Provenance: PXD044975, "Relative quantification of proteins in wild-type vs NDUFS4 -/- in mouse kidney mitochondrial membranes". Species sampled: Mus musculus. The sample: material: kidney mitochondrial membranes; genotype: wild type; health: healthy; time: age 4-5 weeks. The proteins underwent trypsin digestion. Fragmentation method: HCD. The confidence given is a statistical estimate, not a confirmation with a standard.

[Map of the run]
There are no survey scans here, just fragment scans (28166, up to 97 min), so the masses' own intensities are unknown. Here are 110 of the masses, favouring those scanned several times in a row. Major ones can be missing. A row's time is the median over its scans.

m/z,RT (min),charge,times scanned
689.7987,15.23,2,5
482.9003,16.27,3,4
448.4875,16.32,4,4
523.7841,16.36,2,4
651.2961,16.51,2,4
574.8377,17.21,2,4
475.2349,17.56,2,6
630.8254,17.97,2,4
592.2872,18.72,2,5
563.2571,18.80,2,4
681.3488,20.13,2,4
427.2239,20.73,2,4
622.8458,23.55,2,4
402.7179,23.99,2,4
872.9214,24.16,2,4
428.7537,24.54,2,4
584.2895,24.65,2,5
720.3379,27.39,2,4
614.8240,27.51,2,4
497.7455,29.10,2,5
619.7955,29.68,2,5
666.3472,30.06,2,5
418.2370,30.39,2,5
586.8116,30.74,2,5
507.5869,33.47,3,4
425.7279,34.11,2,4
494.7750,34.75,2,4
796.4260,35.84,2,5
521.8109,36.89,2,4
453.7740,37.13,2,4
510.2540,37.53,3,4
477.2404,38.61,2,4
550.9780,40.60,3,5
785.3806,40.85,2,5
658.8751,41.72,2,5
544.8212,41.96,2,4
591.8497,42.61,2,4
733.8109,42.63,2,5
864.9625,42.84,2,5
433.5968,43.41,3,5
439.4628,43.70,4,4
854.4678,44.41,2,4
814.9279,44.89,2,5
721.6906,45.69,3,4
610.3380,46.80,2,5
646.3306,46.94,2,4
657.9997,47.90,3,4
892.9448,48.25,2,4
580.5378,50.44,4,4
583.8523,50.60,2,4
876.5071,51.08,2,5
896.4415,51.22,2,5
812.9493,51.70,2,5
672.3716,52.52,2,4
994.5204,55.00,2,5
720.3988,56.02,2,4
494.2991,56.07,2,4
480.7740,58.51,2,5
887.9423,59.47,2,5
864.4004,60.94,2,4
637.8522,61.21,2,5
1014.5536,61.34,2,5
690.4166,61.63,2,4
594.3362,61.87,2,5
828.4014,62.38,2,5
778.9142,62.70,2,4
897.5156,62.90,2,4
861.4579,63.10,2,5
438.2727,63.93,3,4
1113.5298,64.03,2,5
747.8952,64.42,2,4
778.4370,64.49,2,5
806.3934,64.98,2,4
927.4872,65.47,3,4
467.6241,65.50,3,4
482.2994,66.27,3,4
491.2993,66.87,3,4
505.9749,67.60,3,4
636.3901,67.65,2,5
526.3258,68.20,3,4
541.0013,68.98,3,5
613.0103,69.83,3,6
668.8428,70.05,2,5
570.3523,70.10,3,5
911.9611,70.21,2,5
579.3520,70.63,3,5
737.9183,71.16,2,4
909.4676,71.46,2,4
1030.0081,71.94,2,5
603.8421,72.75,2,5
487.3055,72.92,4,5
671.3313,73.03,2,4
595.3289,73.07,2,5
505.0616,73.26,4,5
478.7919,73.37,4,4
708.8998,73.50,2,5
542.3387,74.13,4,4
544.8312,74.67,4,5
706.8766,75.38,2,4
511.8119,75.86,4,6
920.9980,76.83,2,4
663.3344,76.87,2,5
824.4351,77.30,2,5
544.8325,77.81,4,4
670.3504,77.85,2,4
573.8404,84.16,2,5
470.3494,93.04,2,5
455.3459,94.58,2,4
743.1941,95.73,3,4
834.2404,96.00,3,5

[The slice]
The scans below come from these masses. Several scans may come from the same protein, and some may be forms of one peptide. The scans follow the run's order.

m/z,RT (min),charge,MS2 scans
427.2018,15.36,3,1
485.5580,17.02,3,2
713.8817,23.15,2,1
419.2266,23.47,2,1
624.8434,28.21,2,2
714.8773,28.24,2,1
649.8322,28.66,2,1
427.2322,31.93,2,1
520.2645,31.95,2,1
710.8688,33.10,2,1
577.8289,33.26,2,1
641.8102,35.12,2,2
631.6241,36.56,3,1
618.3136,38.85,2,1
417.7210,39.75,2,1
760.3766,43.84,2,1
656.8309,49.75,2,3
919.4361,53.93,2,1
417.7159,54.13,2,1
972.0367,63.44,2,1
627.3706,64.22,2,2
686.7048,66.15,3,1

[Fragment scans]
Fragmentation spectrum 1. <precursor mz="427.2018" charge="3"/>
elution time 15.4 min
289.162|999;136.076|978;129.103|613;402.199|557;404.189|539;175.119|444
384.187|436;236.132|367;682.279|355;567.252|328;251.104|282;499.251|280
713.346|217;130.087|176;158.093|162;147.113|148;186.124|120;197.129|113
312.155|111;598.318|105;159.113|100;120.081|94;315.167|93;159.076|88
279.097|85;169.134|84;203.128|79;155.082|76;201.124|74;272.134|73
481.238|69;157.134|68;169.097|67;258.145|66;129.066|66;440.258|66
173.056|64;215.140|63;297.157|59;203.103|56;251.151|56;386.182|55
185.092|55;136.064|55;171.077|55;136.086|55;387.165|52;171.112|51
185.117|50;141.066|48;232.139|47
Ion assignments: 175.12 is y(1) +R | 232.14 is y(2) +G | 289.16 is y(3) +G | 404.19 is y(4) +D | 567.25 is y(5) +Y | 682.28 is y(6) +D | 186.12 is b(2) +KG | 315.17 is b(3) +E | 402.20 is b(4) +S | 499.25 is b(5) +P | 598.32 is b(6) +V | 713.35 is b(7) +D | 158.09 is y(1)-NH3 | 272.13 is y(3)-NH3 | 386.18 is y(4)-H2O | 387.17 is y(4)-NH3 | 169.10 is b(2)-NH3 | 297.16 is b(3)-H2O | 384.19 is b(4)-H2O | 481.24 is b(5)-H2O | 169.13 is internal PV-CO | 173.06 is internal DG | 185.09 is internal SP | 197.13 is internal PV | 251.10 is internal DY-CO | 279.10 is internal DY | 312.16 is internal PVD | 136.08 is imm(Y)
Call: KGESPVDYDGGR
Confidence in the match: 99%

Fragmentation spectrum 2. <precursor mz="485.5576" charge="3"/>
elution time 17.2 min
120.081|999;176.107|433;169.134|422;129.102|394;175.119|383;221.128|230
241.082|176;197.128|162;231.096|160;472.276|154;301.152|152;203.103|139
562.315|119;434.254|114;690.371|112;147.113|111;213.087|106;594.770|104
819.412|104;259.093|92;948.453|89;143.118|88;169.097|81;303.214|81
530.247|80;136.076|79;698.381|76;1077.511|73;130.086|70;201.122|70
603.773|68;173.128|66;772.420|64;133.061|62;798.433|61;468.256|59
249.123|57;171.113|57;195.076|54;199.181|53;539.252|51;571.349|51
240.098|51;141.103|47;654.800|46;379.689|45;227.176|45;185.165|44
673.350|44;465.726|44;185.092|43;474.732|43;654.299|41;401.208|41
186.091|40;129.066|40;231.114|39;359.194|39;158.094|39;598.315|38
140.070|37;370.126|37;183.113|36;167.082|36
Ion assignments: 175.12 is y(1) +R | 303.21 is y(2) +K | 434.25 is y(3) +M | 562.32 is y(4) +Q | 690.37 is y(5) +Q | 819.41 is y(6) +E | 948.45 is y(7) +E | 474.73 is y(7)^2+ | 539.25 is y(8)^2+ +E | 603.77 is y(9)^2+ +E | 654.30 is y(10)^2+ +T | 249.12 is b(2) +FT | 158.09 is y(1)-NH3 | 673.35 is y(5)-NH3 | 401.21 is y(6)-H2O^2+ | 465.73 is y(7)-H2O^2+ | 530.25 is y(8)-H2O^2+ | 594.77 is y(9)-H2O^2+ | 231.11 is b(2)-H2O | 221.13 is a(2) | 203.10 is internal TE-CO | 213.09 is internal TE-H2O | 231.10 is internal TE | 241.08 is internal EE-H2O | 259.09 is internal EE | 120.08 is imm(F) | 654.80 is y(10)^2+ isotope
Call: FTEEEEQQMKR
Confidence in the match: 99%

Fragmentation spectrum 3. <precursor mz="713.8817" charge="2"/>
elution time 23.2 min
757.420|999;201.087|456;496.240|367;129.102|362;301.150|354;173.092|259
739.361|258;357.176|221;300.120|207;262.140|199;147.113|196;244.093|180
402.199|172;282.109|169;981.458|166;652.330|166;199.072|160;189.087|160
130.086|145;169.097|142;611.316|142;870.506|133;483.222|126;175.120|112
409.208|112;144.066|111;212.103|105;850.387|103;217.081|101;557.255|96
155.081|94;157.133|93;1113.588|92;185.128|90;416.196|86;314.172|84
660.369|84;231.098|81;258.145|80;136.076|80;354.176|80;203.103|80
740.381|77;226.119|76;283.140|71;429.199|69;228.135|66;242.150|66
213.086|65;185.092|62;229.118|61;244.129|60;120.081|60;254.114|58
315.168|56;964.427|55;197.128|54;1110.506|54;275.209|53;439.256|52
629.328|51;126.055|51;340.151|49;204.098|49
Ion assignments: 147.11 is y(1) +K | 275.21 is y(2) +K | 660.37 is y(6) | 757.42 is y(7) +P | 870.51 is y(8) +L | 1113.59 is y(10) +DQ | 201.09 is b(2) +AE | 314.17 is b(3) +L | 429.20 is b(4) +D | 557.26 is b(5) +Q | 129.10 is y(1)-H2O | 130.09 is y(1)-NH3 | 652.33 is b(6)-H2O | 173.09 is a(2) | 226.12 is internal PGA | 354.18 is internal PGAQ | 357.18 is internal LDQ | 483.22 is internal PGAQE | 611.32 is internal PGAQEK
Call: AELDQLPGAQEKK
Confidence in the match: 99%

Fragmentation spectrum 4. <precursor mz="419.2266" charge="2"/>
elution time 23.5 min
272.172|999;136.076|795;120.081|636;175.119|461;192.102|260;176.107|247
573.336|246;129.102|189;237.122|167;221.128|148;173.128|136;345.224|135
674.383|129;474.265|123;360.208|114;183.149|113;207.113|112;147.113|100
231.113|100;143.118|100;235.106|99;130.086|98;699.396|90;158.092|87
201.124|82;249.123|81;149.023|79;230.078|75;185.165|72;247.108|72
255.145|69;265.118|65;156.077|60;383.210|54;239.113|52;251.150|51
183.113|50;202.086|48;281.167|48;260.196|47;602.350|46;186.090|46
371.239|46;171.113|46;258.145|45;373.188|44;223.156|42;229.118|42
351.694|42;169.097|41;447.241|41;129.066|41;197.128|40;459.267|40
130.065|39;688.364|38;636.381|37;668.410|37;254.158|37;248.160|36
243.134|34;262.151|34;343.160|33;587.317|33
Ion assignments: 175.12 is y(1) +R | 345.22 is y(3) +GI | 474.27 is y(4) +E | 573.34 is y(5) +V | 674.38 is y(6) +T | 265.12 is b(2) +YT | 158.09 is y(1)-NH3 | 247.11 is b(2)-H2O | 237.12 is a(2) | 136.08 is imm(Y)
Call: YTVEGIR
Confidence in the match: 98%

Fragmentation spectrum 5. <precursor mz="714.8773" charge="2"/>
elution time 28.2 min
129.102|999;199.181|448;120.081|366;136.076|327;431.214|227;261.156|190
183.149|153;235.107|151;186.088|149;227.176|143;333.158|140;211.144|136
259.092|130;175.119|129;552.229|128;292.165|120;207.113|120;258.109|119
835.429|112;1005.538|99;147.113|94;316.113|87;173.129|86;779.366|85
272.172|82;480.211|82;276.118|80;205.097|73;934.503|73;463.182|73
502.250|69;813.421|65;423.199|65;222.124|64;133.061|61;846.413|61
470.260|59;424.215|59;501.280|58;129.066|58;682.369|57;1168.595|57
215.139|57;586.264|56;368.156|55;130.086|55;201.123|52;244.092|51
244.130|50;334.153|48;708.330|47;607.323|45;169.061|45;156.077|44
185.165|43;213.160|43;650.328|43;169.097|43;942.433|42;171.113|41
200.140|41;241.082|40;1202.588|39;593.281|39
Ion assignments: 133.06 is y(1) +N | 261.16 is y(2) +K | 424.22 is y(3) +Y | 846.41 is y(7) | 1202.59 is y(10) +ENL | 227.18 is b(2) +II | 470.26 is b(4) +EN | 835.43 is b(7) +LHD | 934.50 is b(8) +V | 1005.54 is b(9) +A | 1168.60 is b(10) +Y | 244.13 is y(2)-NH3 | 593.28 is y(10)-NH3^2+ | 199.18 is a(2) | 423.20 is internal HDVA | 136.08 is imm(Y)
Call: IIENLHDVAYKN
Confidence in the match: 99%

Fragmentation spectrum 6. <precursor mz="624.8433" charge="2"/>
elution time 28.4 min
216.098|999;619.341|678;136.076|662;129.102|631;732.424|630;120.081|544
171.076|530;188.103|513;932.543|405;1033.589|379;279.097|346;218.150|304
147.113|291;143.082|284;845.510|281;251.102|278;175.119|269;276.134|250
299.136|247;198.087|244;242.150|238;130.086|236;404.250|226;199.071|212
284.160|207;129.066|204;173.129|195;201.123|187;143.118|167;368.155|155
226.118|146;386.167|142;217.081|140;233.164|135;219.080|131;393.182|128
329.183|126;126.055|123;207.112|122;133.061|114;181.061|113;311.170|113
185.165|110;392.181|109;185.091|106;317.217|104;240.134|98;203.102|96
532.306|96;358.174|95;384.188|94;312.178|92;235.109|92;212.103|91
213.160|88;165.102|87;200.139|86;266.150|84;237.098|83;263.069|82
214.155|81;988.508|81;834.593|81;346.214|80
Ion assignments: 147.11 is y(1) +K | 218.15 is y(2) +A | 317.22 is y(3) +V | 404.25 is y(4) +S | 532.31 is y(5) +Q | 619.34 is y(6) +S | 732.42 is y(7) +L | 845.51 is y(8) +L | 932.54 is y(9) +S | 1033.59 is y(10) +T | 216.10 is b(2) +NT | 129.10 is y(1)-H2O | 130.09 is y(1)-NH3 | 200.14 is y(2)-H2O | 201.12 is y(2)-NH3 | 198.09 is b(2)-H2O | 199.07 is b(2)-NH3 | 299.14 is b(3)-H2O | 386.17 is b(4)-H2O | 188.10 is a(2) | 185.09 is internal TT-H2O | 203.10 is internal TT | 311.17 is internal LSQ-H2O | 329.18 is internal LSQ
Call: NTTSLLSQSVAK
Confidence in the match: 99%

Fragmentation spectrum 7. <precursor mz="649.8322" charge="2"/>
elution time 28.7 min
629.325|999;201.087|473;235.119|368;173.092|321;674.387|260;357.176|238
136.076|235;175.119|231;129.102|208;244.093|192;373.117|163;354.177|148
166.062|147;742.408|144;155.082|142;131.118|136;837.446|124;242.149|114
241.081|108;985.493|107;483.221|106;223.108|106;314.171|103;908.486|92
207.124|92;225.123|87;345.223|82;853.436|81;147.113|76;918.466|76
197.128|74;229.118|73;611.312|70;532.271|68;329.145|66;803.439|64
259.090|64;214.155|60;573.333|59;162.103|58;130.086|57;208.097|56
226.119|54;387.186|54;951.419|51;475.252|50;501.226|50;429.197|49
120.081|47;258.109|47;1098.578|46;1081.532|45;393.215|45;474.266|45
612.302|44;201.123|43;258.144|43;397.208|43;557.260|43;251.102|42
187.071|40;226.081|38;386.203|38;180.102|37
Against scan 3, the neutral mass is about 128.10 Da lighter. The peaks in common include scan 3's b(2), b(3), b(4), b(5) and y(1). Moved by the same mass: that scan's y(6) to 532.27 (y(5) here), y(7) to 629.33 (y(6) here), y(8) to 742.41 (y(7) here), y(10) to 985.49 (y(9) here).
Ion assignments: 147.11 is y(1) +K | 475.25 is y(4) +AQE | 532.27 is y(5) +G | 629.33 is y(6) +P | 742.41 is y(7) +L | 985.49 is y(9) +DQ | 1098.58 is y(10) +L | 201.09 is b(2) +AE | 314.17 is b(3) +L | 429.20 is b(4) +D | 557.26 is b(5) +Q | 129.10 is y(1)-H2O | 130.09 is y(1)-NH3 | 258.14 is y(2)-H2O | 386.20 is y(3)-H2O | 387.19 is y(3)-NH3 | 611.31 is y(6)-H2O | 612.30 is y(6)-NH3 | 853.44 is y(8)-NH3 | 173.09 is a(2) | 226.12 is internal PGA | 329.15 is internal AQE | 354.18 is internal PGAQ | 357.18 is internal LDQ | 483.22 is internal PGAQE
Call: AELDQLPGAQEK
Confidence in the match: 99%
Probable second peptide in the scan: ENM[+15.9949]AYTVEGIR, charge 2, m/z 649.81; its peaks: 175.12 is y(1) | 244.09 is b(2) | 345.22 is y(3) | 474.27 is y(4) | 573.33 is y(5) | 674.39 is y(6) | 837.45 is y(7) | 908.49 is y(8)

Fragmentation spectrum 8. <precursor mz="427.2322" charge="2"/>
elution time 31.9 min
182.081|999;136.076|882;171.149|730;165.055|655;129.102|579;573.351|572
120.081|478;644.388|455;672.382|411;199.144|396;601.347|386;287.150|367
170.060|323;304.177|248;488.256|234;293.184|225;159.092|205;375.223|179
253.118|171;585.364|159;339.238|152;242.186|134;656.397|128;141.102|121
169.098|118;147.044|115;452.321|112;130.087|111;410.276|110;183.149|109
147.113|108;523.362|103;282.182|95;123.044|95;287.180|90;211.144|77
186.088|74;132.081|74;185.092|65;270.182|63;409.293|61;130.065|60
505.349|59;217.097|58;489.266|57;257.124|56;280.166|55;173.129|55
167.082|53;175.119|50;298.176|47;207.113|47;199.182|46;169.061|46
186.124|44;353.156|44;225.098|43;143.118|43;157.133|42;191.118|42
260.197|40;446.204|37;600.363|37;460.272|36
Ion assignments: 182.08 is y(1) +Y | 253.12 is y(2) +A | 304.18 is b(2) +FR | 601.35 is b(5) +PSI | 672.38 is b(6) +A | 287.15 is b(2)-NH3 | 573.35 is a(5) | 644.39 is a(6) | 280.17 is internal PSI-H2O | 298.18 is internal PSI | 120.08 is imm(F) | 136.08 is imm(Y)
Call: FRPSIAY
Confidence in the match: 90%

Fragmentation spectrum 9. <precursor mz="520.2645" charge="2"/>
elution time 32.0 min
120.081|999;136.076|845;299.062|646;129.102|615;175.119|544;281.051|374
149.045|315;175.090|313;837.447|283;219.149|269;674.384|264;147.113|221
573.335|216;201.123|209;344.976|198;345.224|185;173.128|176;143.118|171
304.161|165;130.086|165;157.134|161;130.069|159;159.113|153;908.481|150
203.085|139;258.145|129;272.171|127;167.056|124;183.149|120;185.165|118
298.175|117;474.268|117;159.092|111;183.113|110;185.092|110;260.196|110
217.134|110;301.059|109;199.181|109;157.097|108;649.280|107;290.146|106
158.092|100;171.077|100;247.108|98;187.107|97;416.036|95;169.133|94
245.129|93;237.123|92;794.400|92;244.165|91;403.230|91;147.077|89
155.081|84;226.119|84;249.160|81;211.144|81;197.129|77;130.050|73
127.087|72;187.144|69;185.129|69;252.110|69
Against scan 4, the neutral mass is about 202.08 Da heavier. The peaks in common include scan 4's y(1), y(3), y(4), y(5) and y(6).
Ion assignments: 175.12 is y(1) +R | 345.22 is y(3) +GI | 474.27 is y(4) +E | 573.34 is y(5) +V | 674.38 is y(6) +T | 837.45 is y(7) +Y | 908.48 is y(8) +A | 203.09 is b(2) +MA | 158.09 is y(1)-NH3 | 175.09 is a(2) | 136.08 is imm(Y)
Call: MAYTVEGIR
Confidence in the match: 99%

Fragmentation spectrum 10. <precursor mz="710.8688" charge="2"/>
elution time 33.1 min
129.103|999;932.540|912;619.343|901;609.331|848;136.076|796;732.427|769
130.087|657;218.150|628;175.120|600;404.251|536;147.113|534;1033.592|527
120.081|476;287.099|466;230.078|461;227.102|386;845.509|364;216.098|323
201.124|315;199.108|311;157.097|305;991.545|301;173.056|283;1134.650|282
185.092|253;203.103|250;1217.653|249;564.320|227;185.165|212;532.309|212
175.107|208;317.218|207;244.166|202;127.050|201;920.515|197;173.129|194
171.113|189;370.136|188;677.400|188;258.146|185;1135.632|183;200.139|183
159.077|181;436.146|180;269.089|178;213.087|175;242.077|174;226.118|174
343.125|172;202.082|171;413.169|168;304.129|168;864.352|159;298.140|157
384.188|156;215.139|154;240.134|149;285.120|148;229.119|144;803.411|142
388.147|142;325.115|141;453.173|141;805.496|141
Relative to scan 6, this peptide measures about 172.05 Da heavier. Recurring here: that scan's y(3), y(4), y(5), y(6), y(7), y(8), y(9) and y(10). Shifted by that mass: that scan's b(2) to 388.15 (b(4) here).
Ion assignments: 147.11 is y(1) +K | 218.15 is y(2) +A | 317.22 is y(3) +V | 404.25 is y(4) +S | 532.31 is y(5) +Q | 619.34 is y(6) +S | 732.43 is y(7) +L | 845.51 is y(8) +L | 932.54 is y(9) +S | 1033.59 is y(10) +T | 173.06 is b(2) +GN[+0.9840] | 287.10 is b(3) +N | 388.15 is b(4) +T | 129.10 is y(1)-H2O | 130.09 is y(1)-NH3 | 200.14 is y(2)-H2O | 201.12 is y(2)-NH3 | 269.09 is b(3)-H2O | 370.14 is b(4)-H2O | 171.11 is internal VA | 175.11 is internal TT-CO | 185.09 is internal TT-H2O | 202.08 is internal N[+0.9840]N-CO | 203.10 is internal TT | 216.10 is internal NT | 230.08 is internal N[+0.9840]N | 240.13 is internal SVA-H2O | 258.15 is internal SVA
Call: GN[+0.9840]NTTSLLSQSVAK
Confidence in the match: 95%

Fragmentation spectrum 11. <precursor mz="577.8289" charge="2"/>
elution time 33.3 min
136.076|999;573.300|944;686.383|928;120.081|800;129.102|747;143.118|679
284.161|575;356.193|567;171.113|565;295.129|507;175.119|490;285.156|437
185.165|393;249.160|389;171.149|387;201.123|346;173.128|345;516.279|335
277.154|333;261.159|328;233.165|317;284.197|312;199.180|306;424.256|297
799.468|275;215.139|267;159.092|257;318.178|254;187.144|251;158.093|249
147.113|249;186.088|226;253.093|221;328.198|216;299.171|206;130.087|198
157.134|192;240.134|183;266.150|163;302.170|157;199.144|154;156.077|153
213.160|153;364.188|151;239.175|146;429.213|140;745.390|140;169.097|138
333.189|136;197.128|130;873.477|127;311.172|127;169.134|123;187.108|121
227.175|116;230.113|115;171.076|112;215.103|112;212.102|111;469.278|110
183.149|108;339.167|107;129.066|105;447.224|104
Ion assignments: 147.11 is y(1) +K | 261.16 is y(3) +GG | 318.18 is y(4) +G | 516.28 is y(6) +PT | 573.30 is y(7) +G | 686.38 is y(8) +L | 799.47 is y(9) +I | 171.11 is b(2) +GL | 285.16 is b(3) +N | 356.19 is b(4) +A | 469.28 is b(5) +I | 129.10 is y(1)-H2O | 130.09 is y(1)-NH3 | 187.11 is y(2)-NH3 | 339.17 is b(4)-NH3 | 143.12 is a(2) | 328.20 is a(4) | 284.20 is internal ILG | 299.17 is internal LNA
Call: GLNAILGPTGGGK
Confidence in the match: 99%

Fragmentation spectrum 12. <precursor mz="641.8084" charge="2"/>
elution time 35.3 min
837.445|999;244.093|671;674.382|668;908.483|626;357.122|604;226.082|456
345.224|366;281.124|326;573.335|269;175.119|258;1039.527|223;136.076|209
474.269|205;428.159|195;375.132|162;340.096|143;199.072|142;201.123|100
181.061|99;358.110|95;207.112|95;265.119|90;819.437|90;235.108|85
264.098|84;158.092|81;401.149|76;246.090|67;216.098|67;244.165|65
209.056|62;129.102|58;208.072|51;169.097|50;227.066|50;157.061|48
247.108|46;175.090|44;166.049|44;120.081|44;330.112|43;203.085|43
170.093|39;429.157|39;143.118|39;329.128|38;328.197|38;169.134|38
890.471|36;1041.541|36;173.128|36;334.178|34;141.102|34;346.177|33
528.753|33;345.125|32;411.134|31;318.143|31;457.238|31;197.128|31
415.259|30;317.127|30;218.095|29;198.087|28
Against scan 9, the neutral mass is about 243.09 Da heavier. Recurring here: scan 9's y(1), y(3), y(4), y(5), y(6), y(7) and y(8).
Ion assignments: 175.12 is y(1) +R | 345.22 is y(3) +GI | 474.27 is y(4) +E | 573.34 is y(5) +V | 674.38 is y(6) +T | 837.45 is y(7) +Y | 908.48 is y(8) +A | 1039.53 is y(9) +M | 244.09 is b(2) +EN | 375.13 is b(3) +M | 158.09 is y(1)-NH3 | 328.20 is y(3)-NH3 | 457.24 is y(4)-NH3 | 819.44 is y(7)-H2O | 890.47 is y(8)-H2O | 226.08 is b(2)-H2O | 227.07 is b(2)-NH3 | 357.12 is b(3)-H2O | 358.11 is b(3)-NH3 | 428.16 is b(4)-H2O | 216.10 is a(2) | 173.13 is internal TV-CO | 175.09 is internal MA-CO | 201.12 is internal TV | 203.09 is internal MA | 207.11 is internal AY-CO | 218.10 is internal NM-CO | 235.11 is internal AY | 246.09 is internal NM | 247.11 is internal YT-H2O | 265.12 is internal YT | 317.13 is internal NMA | 136.08 is imm(Y)
Call: ENMAYTVEGIR
Confidence in the match: 99%

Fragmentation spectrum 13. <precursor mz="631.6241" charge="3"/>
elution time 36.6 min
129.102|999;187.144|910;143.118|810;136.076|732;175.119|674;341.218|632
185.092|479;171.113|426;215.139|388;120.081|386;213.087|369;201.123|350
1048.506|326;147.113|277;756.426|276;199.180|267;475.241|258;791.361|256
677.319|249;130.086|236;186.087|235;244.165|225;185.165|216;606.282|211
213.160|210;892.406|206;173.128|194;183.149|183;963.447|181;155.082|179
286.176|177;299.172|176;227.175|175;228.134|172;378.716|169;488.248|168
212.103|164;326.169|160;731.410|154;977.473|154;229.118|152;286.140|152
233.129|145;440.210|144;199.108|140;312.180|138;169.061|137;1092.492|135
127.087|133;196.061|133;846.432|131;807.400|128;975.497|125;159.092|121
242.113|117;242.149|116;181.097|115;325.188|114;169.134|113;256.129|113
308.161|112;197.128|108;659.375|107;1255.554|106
Ion assignments: 175.12 is y(1) +R | 312.18 is y(2) +H | 475.24 is y(3) +Y | 606.28 is y(4) +M | 677.32 is y(5) +A | 791.36 is y(6) +N | 892.41 is y(7) +T | 963.45 is y(8) +A | 1092.49 is y(9) +E | 1255.55 is y(10) +Y | 213.09 is b(2) +DP | 326.17 is b(3) +I | 440.21 is b(4) +N | 308.16 is b(3)-H2O | 185.09 is a(2) | 325.19 is internal PIN | 136.08 is imm(Y)
Call: DPINPTYEATNAMYHR
Confidence in the match: 99%

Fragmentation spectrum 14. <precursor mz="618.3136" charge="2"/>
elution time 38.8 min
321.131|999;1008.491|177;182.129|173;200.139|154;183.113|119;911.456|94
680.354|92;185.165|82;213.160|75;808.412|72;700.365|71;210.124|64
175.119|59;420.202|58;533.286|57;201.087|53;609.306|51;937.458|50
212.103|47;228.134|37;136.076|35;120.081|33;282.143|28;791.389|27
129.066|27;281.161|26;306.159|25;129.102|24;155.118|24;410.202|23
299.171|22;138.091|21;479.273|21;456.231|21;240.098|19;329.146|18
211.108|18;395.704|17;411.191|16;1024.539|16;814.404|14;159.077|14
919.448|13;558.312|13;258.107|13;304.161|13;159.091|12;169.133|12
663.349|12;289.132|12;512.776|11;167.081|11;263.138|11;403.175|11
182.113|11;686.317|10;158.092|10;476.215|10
Ion assignments: 175.12 is y(1) +R | 306.16 is y(2) +M | 420.20 is y(3) +N | 533.29 is y(4) +L | 680.35 is y(5) +F | 808.41 is y(6) +Q | 937.46 is y(7) +E | 1008.49 is y(8) +A | 228.13 is b(2) +QV | 299.17 is b(3) +A | 158.09 is y(1)-NH3 | 289.13 is y(2)-NH3 | 403.18 is y(3)-NH3 | 791.39 is y(6)-NH3 | 919.45 is y(7)-H2O | 210.12 is b(2)-H2O | 211.11 is b(2)-NH3 | 281.16 is b(3)-H2O | 282.14 is b(3)-NH3 | 410.20 is b(4)-H2O | 411.19 is b(4)-NH3 | 686.32 is b(6)-NH3 | 200.14 is a(2) | 609.31 is parent-H2O^2+ | 329.15 is internal AEQ | 476.22 is internal AEQF | 120.08 is imm(F)
Call: QVAEQFLNMR
Confidence in the match: 99%
Probable second peptide in the scan: LVLPNPGLEER, charge 2, m/z 618.85; its peaks: 213.16 is b(2) | 304.16 is y(2) | 700.37 is y(6) | 814.40 is y(7) | 911.46 is y(8) | 1024.54 is y(9)

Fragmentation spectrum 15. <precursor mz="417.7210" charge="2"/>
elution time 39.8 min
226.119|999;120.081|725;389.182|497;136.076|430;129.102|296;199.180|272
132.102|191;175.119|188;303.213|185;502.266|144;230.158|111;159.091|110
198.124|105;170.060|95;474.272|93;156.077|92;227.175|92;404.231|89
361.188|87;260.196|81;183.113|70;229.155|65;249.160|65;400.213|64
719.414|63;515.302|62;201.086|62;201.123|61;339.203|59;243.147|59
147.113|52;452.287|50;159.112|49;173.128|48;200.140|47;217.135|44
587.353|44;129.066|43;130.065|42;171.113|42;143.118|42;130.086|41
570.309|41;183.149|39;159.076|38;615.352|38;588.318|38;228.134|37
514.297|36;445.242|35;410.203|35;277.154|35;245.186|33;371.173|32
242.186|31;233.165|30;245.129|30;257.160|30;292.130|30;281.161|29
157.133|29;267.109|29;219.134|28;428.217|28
Ion assignments: no ion series assigned
Call: none found

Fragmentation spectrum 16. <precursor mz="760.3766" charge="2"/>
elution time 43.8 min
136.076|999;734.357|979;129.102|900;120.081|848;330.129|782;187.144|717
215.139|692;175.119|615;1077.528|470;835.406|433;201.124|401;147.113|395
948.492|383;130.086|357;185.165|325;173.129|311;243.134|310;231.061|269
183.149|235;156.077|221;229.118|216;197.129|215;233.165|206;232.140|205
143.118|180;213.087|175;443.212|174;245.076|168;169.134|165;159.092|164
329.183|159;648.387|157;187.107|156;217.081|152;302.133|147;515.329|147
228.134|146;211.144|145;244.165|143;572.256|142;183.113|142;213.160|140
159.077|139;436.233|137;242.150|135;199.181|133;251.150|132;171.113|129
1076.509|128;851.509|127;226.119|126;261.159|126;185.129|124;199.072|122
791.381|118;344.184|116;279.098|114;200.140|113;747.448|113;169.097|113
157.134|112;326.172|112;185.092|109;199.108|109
Ion assignments: 175.12 is y(1) +R | 436.23 is y(3) +FN | 734.36 is y(6) +PSN | 835.41 is y(7) +T | 948.49 is y(8) +L | 1077.53 is y(9) +E | 231.06 is b(2) +DD | 330.13 is b(3) +V | 443.21 is b(4) +I | 572.26 is b(5) +E | 302.13 is a(3) | 326.17 is internal ELT-H2O | 344.18 is internal ELT | 120.08 is imm(F)
Call: DDVIELTPSNFNR
Confidence in the match: 99%

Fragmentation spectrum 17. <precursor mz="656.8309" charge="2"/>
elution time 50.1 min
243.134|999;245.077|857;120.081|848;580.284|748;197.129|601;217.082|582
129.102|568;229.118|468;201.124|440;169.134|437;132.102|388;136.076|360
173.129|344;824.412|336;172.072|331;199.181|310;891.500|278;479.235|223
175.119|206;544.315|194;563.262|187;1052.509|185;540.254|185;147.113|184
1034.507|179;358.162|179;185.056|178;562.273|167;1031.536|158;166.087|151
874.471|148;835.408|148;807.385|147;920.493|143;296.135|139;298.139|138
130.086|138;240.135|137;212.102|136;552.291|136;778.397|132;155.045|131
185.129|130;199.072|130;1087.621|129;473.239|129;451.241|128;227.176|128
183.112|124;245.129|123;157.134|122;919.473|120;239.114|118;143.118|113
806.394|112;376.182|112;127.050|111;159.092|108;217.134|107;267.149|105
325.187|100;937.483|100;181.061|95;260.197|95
Ion assignments: 132.10 is y(1) +L | 172.07 is b(2) +GN | 479.24 is b(5) +LGH | 580.28 is b(6) +T | 824.41 is b(8) +PF | 937.48 is b(9) +L | 1052.51 is b(10) +D | 243.13 is y(2)-H2O | 358.16 is y(3)-H2O | 155.05 is b(2)-NH3 | 267.15 is b(3)-H2O | 562.27 is b(6)-H2O | 563.26 is b(6)-NH3 | 806.39 is b(8)-H2O | 807.39 is b(8)-NH3 | 919.47 is b(9)-H2O | 1034.51 is b(10)-H2O | 451.24 is a(5) | 552.29 is a(6) | 296.14 is internal GHT | 473.24 is internal PFLD | 120.08 is imm(F)
Call: GNLGHTPFLDEL
Confidence in the match: 99%

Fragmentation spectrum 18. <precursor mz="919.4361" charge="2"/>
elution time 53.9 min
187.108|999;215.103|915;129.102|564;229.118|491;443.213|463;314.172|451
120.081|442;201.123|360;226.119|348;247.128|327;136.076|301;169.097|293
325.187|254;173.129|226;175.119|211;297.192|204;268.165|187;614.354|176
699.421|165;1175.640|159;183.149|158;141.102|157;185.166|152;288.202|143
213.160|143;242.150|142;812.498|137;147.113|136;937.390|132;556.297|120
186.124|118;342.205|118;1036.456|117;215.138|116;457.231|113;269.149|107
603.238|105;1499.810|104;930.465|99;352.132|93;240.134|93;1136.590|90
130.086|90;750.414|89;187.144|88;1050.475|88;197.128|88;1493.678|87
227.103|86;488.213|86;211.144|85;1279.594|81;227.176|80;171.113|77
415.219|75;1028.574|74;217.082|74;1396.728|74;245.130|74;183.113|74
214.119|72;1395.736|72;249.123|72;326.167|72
Ion assignments: 247.13 is y(2) +LD | 215.10 is b(2) +DV | 314.17 is b(3) +V | 443.21 is b(4) +E | 556.30 is b(5) +L | 229.12 is y(2)-H2O | 187.11 is a(2) | 415.22 is a(4) | 342.21 is internal VEL | 120.08 is imm(F)
Call: DVVELTDDTFDKNVLD
Confidence in the match: 45%

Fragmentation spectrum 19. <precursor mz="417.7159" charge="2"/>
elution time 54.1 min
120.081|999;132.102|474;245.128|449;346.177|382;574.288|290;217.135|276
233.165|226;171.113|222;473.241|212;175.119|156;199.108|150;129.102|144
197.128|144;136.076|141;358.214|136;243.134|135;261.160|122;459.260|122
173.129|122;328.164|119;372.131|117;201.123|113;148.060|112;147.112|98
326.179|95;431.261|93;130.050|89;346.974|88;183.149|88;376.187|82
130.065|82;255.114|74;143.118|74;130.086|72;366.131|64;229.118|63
Against scan 17, the neutral mass is about 478.23 Da lighter. The peaks in common include scan 17's y(1). Shifted by that mass: scan 17's b(8) to 346.18 (b(3) here), b(9) to 459.26 (b(4) here), b(10) to 574.29 (b(5) here).
Ion assignments: 132.10 is y(1) +L | 199.11 is b(2) +TP | 346.18 is b(3) +F | 459.26 is b(4) +L | 574.29 is b(5) +D | 243.13 is y(2)-H2O | 328.16 is b(3)-H2O | 171.11 is a(2) | 201.12 is internal LD-CO | 217.14 is internal PF-CO | 229.12 is internal LD | 233.17 is internal FL-CO | 245.13 is internal PF | 261.16 is internal FL | 358.21 is internal PFL | 376.19 is internal FLD | 473.24 is internal PFLD | 120.08 is imm(F)
Call: TPFLDEL
Confidence in the match: 95%

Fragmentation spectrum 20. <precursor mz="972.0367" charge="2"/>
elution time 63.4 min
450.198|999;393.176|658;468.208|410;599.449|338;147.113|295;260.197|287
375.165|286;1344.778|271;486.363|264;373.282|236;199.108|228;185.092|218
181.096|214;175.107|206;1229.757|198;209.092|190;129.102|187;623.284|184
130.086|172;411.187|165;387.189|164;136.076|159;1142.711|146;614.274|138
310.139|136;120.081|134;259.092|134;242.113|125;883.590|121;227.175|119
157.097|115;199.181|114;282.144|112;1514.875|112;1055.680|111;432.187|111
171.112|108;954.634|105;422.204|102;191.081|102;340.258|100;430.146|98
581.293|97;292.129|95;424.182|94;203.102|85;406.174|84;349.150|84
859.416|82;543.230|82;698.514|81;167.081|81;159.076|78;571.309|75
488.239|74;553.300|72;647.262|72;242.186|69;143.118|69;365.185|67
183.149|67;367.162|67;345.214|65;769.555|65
Ion assignments: 147.11 is y(1) +K | 260.20 is y(2) +L | 373.28 is y(3) +L | 486.36 is y(4) +L | 599.45 is y(5) +L | 698.51 is y(6) +V | 769.56 is y(7) +A | 883.59 is y(8) +N | 954.63 is y(9) +A | 1055.68 is y(10) +T | 1142.71 is y(11) +S | 1229.76 is y(12) +S | 1344.78 is y(13) +D | 1514.88 is y(15) +GL | 129.10 is y(1)-H2O | 130.09 is y(1)-NH3 | 242.19 is y(2)-H2O | 209.09 is b(2)-H2O | 310.14 is b(3)-H2O | 411.19 is b(4)-H2O | 468.21 is b(5)-H2O | 581.29 is b(6)-H2O | 199.11 is a(2) | 340.26 is internal LLL | 387.19 is internal TGLD
Call: EPTTGLDSSTANAVLLLLK
Confidence in the match: 99%

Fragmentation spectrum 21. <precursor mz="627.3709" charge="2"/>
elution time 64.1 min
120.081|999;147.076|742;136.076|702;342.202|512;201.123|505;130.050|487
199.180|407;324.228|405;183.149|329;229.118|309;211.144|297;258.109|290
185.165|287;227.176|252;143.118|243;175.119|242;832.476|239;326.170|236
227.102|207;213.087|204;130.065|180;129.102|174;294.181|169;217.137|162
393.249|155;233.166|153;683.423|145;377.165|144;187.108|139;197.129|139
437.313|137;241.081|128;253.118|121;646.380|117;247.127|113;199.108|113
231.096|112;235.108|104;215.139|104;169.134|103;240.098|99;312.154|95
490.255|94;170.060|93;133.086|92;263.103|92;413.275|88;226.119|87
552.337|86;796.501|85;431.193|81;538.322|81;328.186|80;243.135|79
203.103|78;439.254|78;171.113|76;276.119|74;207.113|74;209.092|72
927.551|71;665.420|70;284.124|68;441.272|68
Ion assignments: 147.08 is y(1) +Q | 276.12 is y(2) +E | 377.17 is y(3) +T | 490.26 is y(4) +L | 227.18 is b(2) +LL | 342.20 is b(3) +D | 441.27 is b(4) +V | 538.32 is b(5) +P | 130.05 is y(1)-NH3 | 258.11 is y(2)-H2O | 199.18 is a(2) | 413.28 is a(4) | 312.15 is internal DVP | 324.23 is internal PIL | 328.19 is internal LDV | 437.31 is internal PILL
Call: LLDVPILLTEQ
Confidence in the match: 99%

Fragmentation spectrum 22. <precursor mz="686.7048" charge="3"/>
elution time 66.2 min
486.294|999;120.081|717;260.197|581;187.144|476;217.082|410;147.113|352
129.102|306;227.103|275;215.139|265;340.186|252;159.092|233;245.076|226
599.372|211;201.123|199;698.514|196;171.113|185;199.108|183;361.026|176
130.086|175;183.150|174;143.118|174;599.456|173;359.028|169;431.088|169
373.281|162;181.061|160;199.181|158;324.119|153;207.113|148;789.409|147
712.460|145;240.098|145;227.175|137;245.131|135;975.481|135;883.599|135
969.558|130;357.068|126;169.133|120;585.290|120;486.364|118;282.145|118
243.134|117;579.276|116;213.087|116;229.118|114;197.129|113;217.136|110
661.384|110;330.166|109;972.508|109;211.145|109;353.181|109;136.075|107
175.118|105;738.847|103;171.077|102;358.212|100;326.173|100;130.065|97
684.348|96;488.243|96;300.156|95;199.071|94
Relative to scan 20, the neutral mass is about 115.03 Da heavier. Recurring here: scan 20's y(1), y(2), y(3), y(4), y(6) and y(8).
Ion assignments: 147.11 is y(1) +K | 260.20 is y(2) +L | 373.28 is y(3) +L | 187.14 is y(3)^2+ | 486.36 is y(4) +L | 698.51 is y(6) +VL | 883.60 is y(8) +NA | 245.08 is b(2) +DE | 129.10 is y(1)-H2O | 130.09 is y(1)-NH3 | 324.12 is b(3)-H2O | 217.08 is a(2) | 282.15 is internal PTT-H2O | 300.16 is internal PTT | 585.29 is internal PTTGLD
Call: DEPTTGLDSSTANAVLLLLK
Confidence in the match: 90%

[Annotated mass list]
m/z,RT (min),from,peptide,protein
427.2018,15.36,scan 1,KGESPVDYDGGR,Pdia6
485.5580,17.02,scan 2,FTEEEEQQMKR,Prodh
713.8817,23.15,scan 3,AELDQLPGAQEKK,Abcg2
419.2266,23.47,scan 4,YTVEGIR,Uqcrc2
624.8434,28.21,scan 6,NTTSLLSQSVAK,Uqcrc2
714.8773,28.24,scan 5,IIENLHDVAYKN,Uqcrc2
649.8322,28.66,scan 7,AELDQLPGAQEK,Abcg2
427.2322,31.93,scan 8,FRPSIAY,Isoc2a
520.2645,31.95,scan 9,MAYTVEGIR,Uqcrc2
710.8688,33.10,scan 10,GN[+0.9840]NTTSLLSQSVAK,Uqcrc2
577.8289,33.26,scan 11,GLNAILGPTGGGK,Abcg2
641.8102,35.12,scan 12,ENMAYTVEGIR,Uqcrc2
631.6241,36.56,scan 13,DPINPTYEATNAMYHR,Prodh
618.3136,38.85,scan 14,QVAEQFLNMR,Uqcrc2
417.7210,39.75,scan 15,not assigned,-
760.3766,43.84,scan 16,DDVIELTPSNFNR,Pdia6
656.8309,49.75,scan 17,GNLGHTPFLDEL,Uqcrc2
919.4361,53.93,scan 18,DVVELTDDTFDKNVLD (only a guess),"Pdia6, if the peptide is right"
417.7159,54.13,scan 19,TPFLDEL,Uqcrc2
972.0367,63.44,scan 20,EPTTGLDSSTANAVLLLLK,Abcg2
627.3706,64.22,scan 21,LLDVPILLTEQ,Isoc2a
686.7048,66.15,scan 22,DEPTTGLDSSTANAVLLLLK,Abcg2

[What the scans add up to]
- Scans 1 and 16: 2 peptides of Protein disulfide-isomerase A6 (Pdia6, Q922R8). These scans cover residues 25-37 and 245-256 of its 440 residues. Scan 18 may belong here too.
- Scans 2 and 13: 2 peptides of Proline dehydrogenase 1, mitochondrial (Prodh, Q9WU79). These scans cover residues 347-357 and 460-475 of its 599 residues.
- Scans 3, 7, 11, 20 and 22: 5 peptides of Broad substrate specificity ATP-binding cassette transporter ABCG2 (Abcg2, Q7TMS5). These scans cover residues 73-85, 209-228 and 347-359 of its 657 residues.
- Scans 4, 5, 6, 9, 10, 12, 14, 17 and 19: 9 peptides of Cytochrome b-c1 complex subunit 2, mitochondrial (Uqcrc2, Q9DB77). These scans cover residues 117-127, 173-184, 232-241, 302-315 and 442-453 of its 453 residues.
- Scans 8 and 21: 2 peptides of Isochorismatase domain-containing protein 2A (Isoc2a, P85094). These scans cover residues 27-33 and 50-60 of its 206 residues.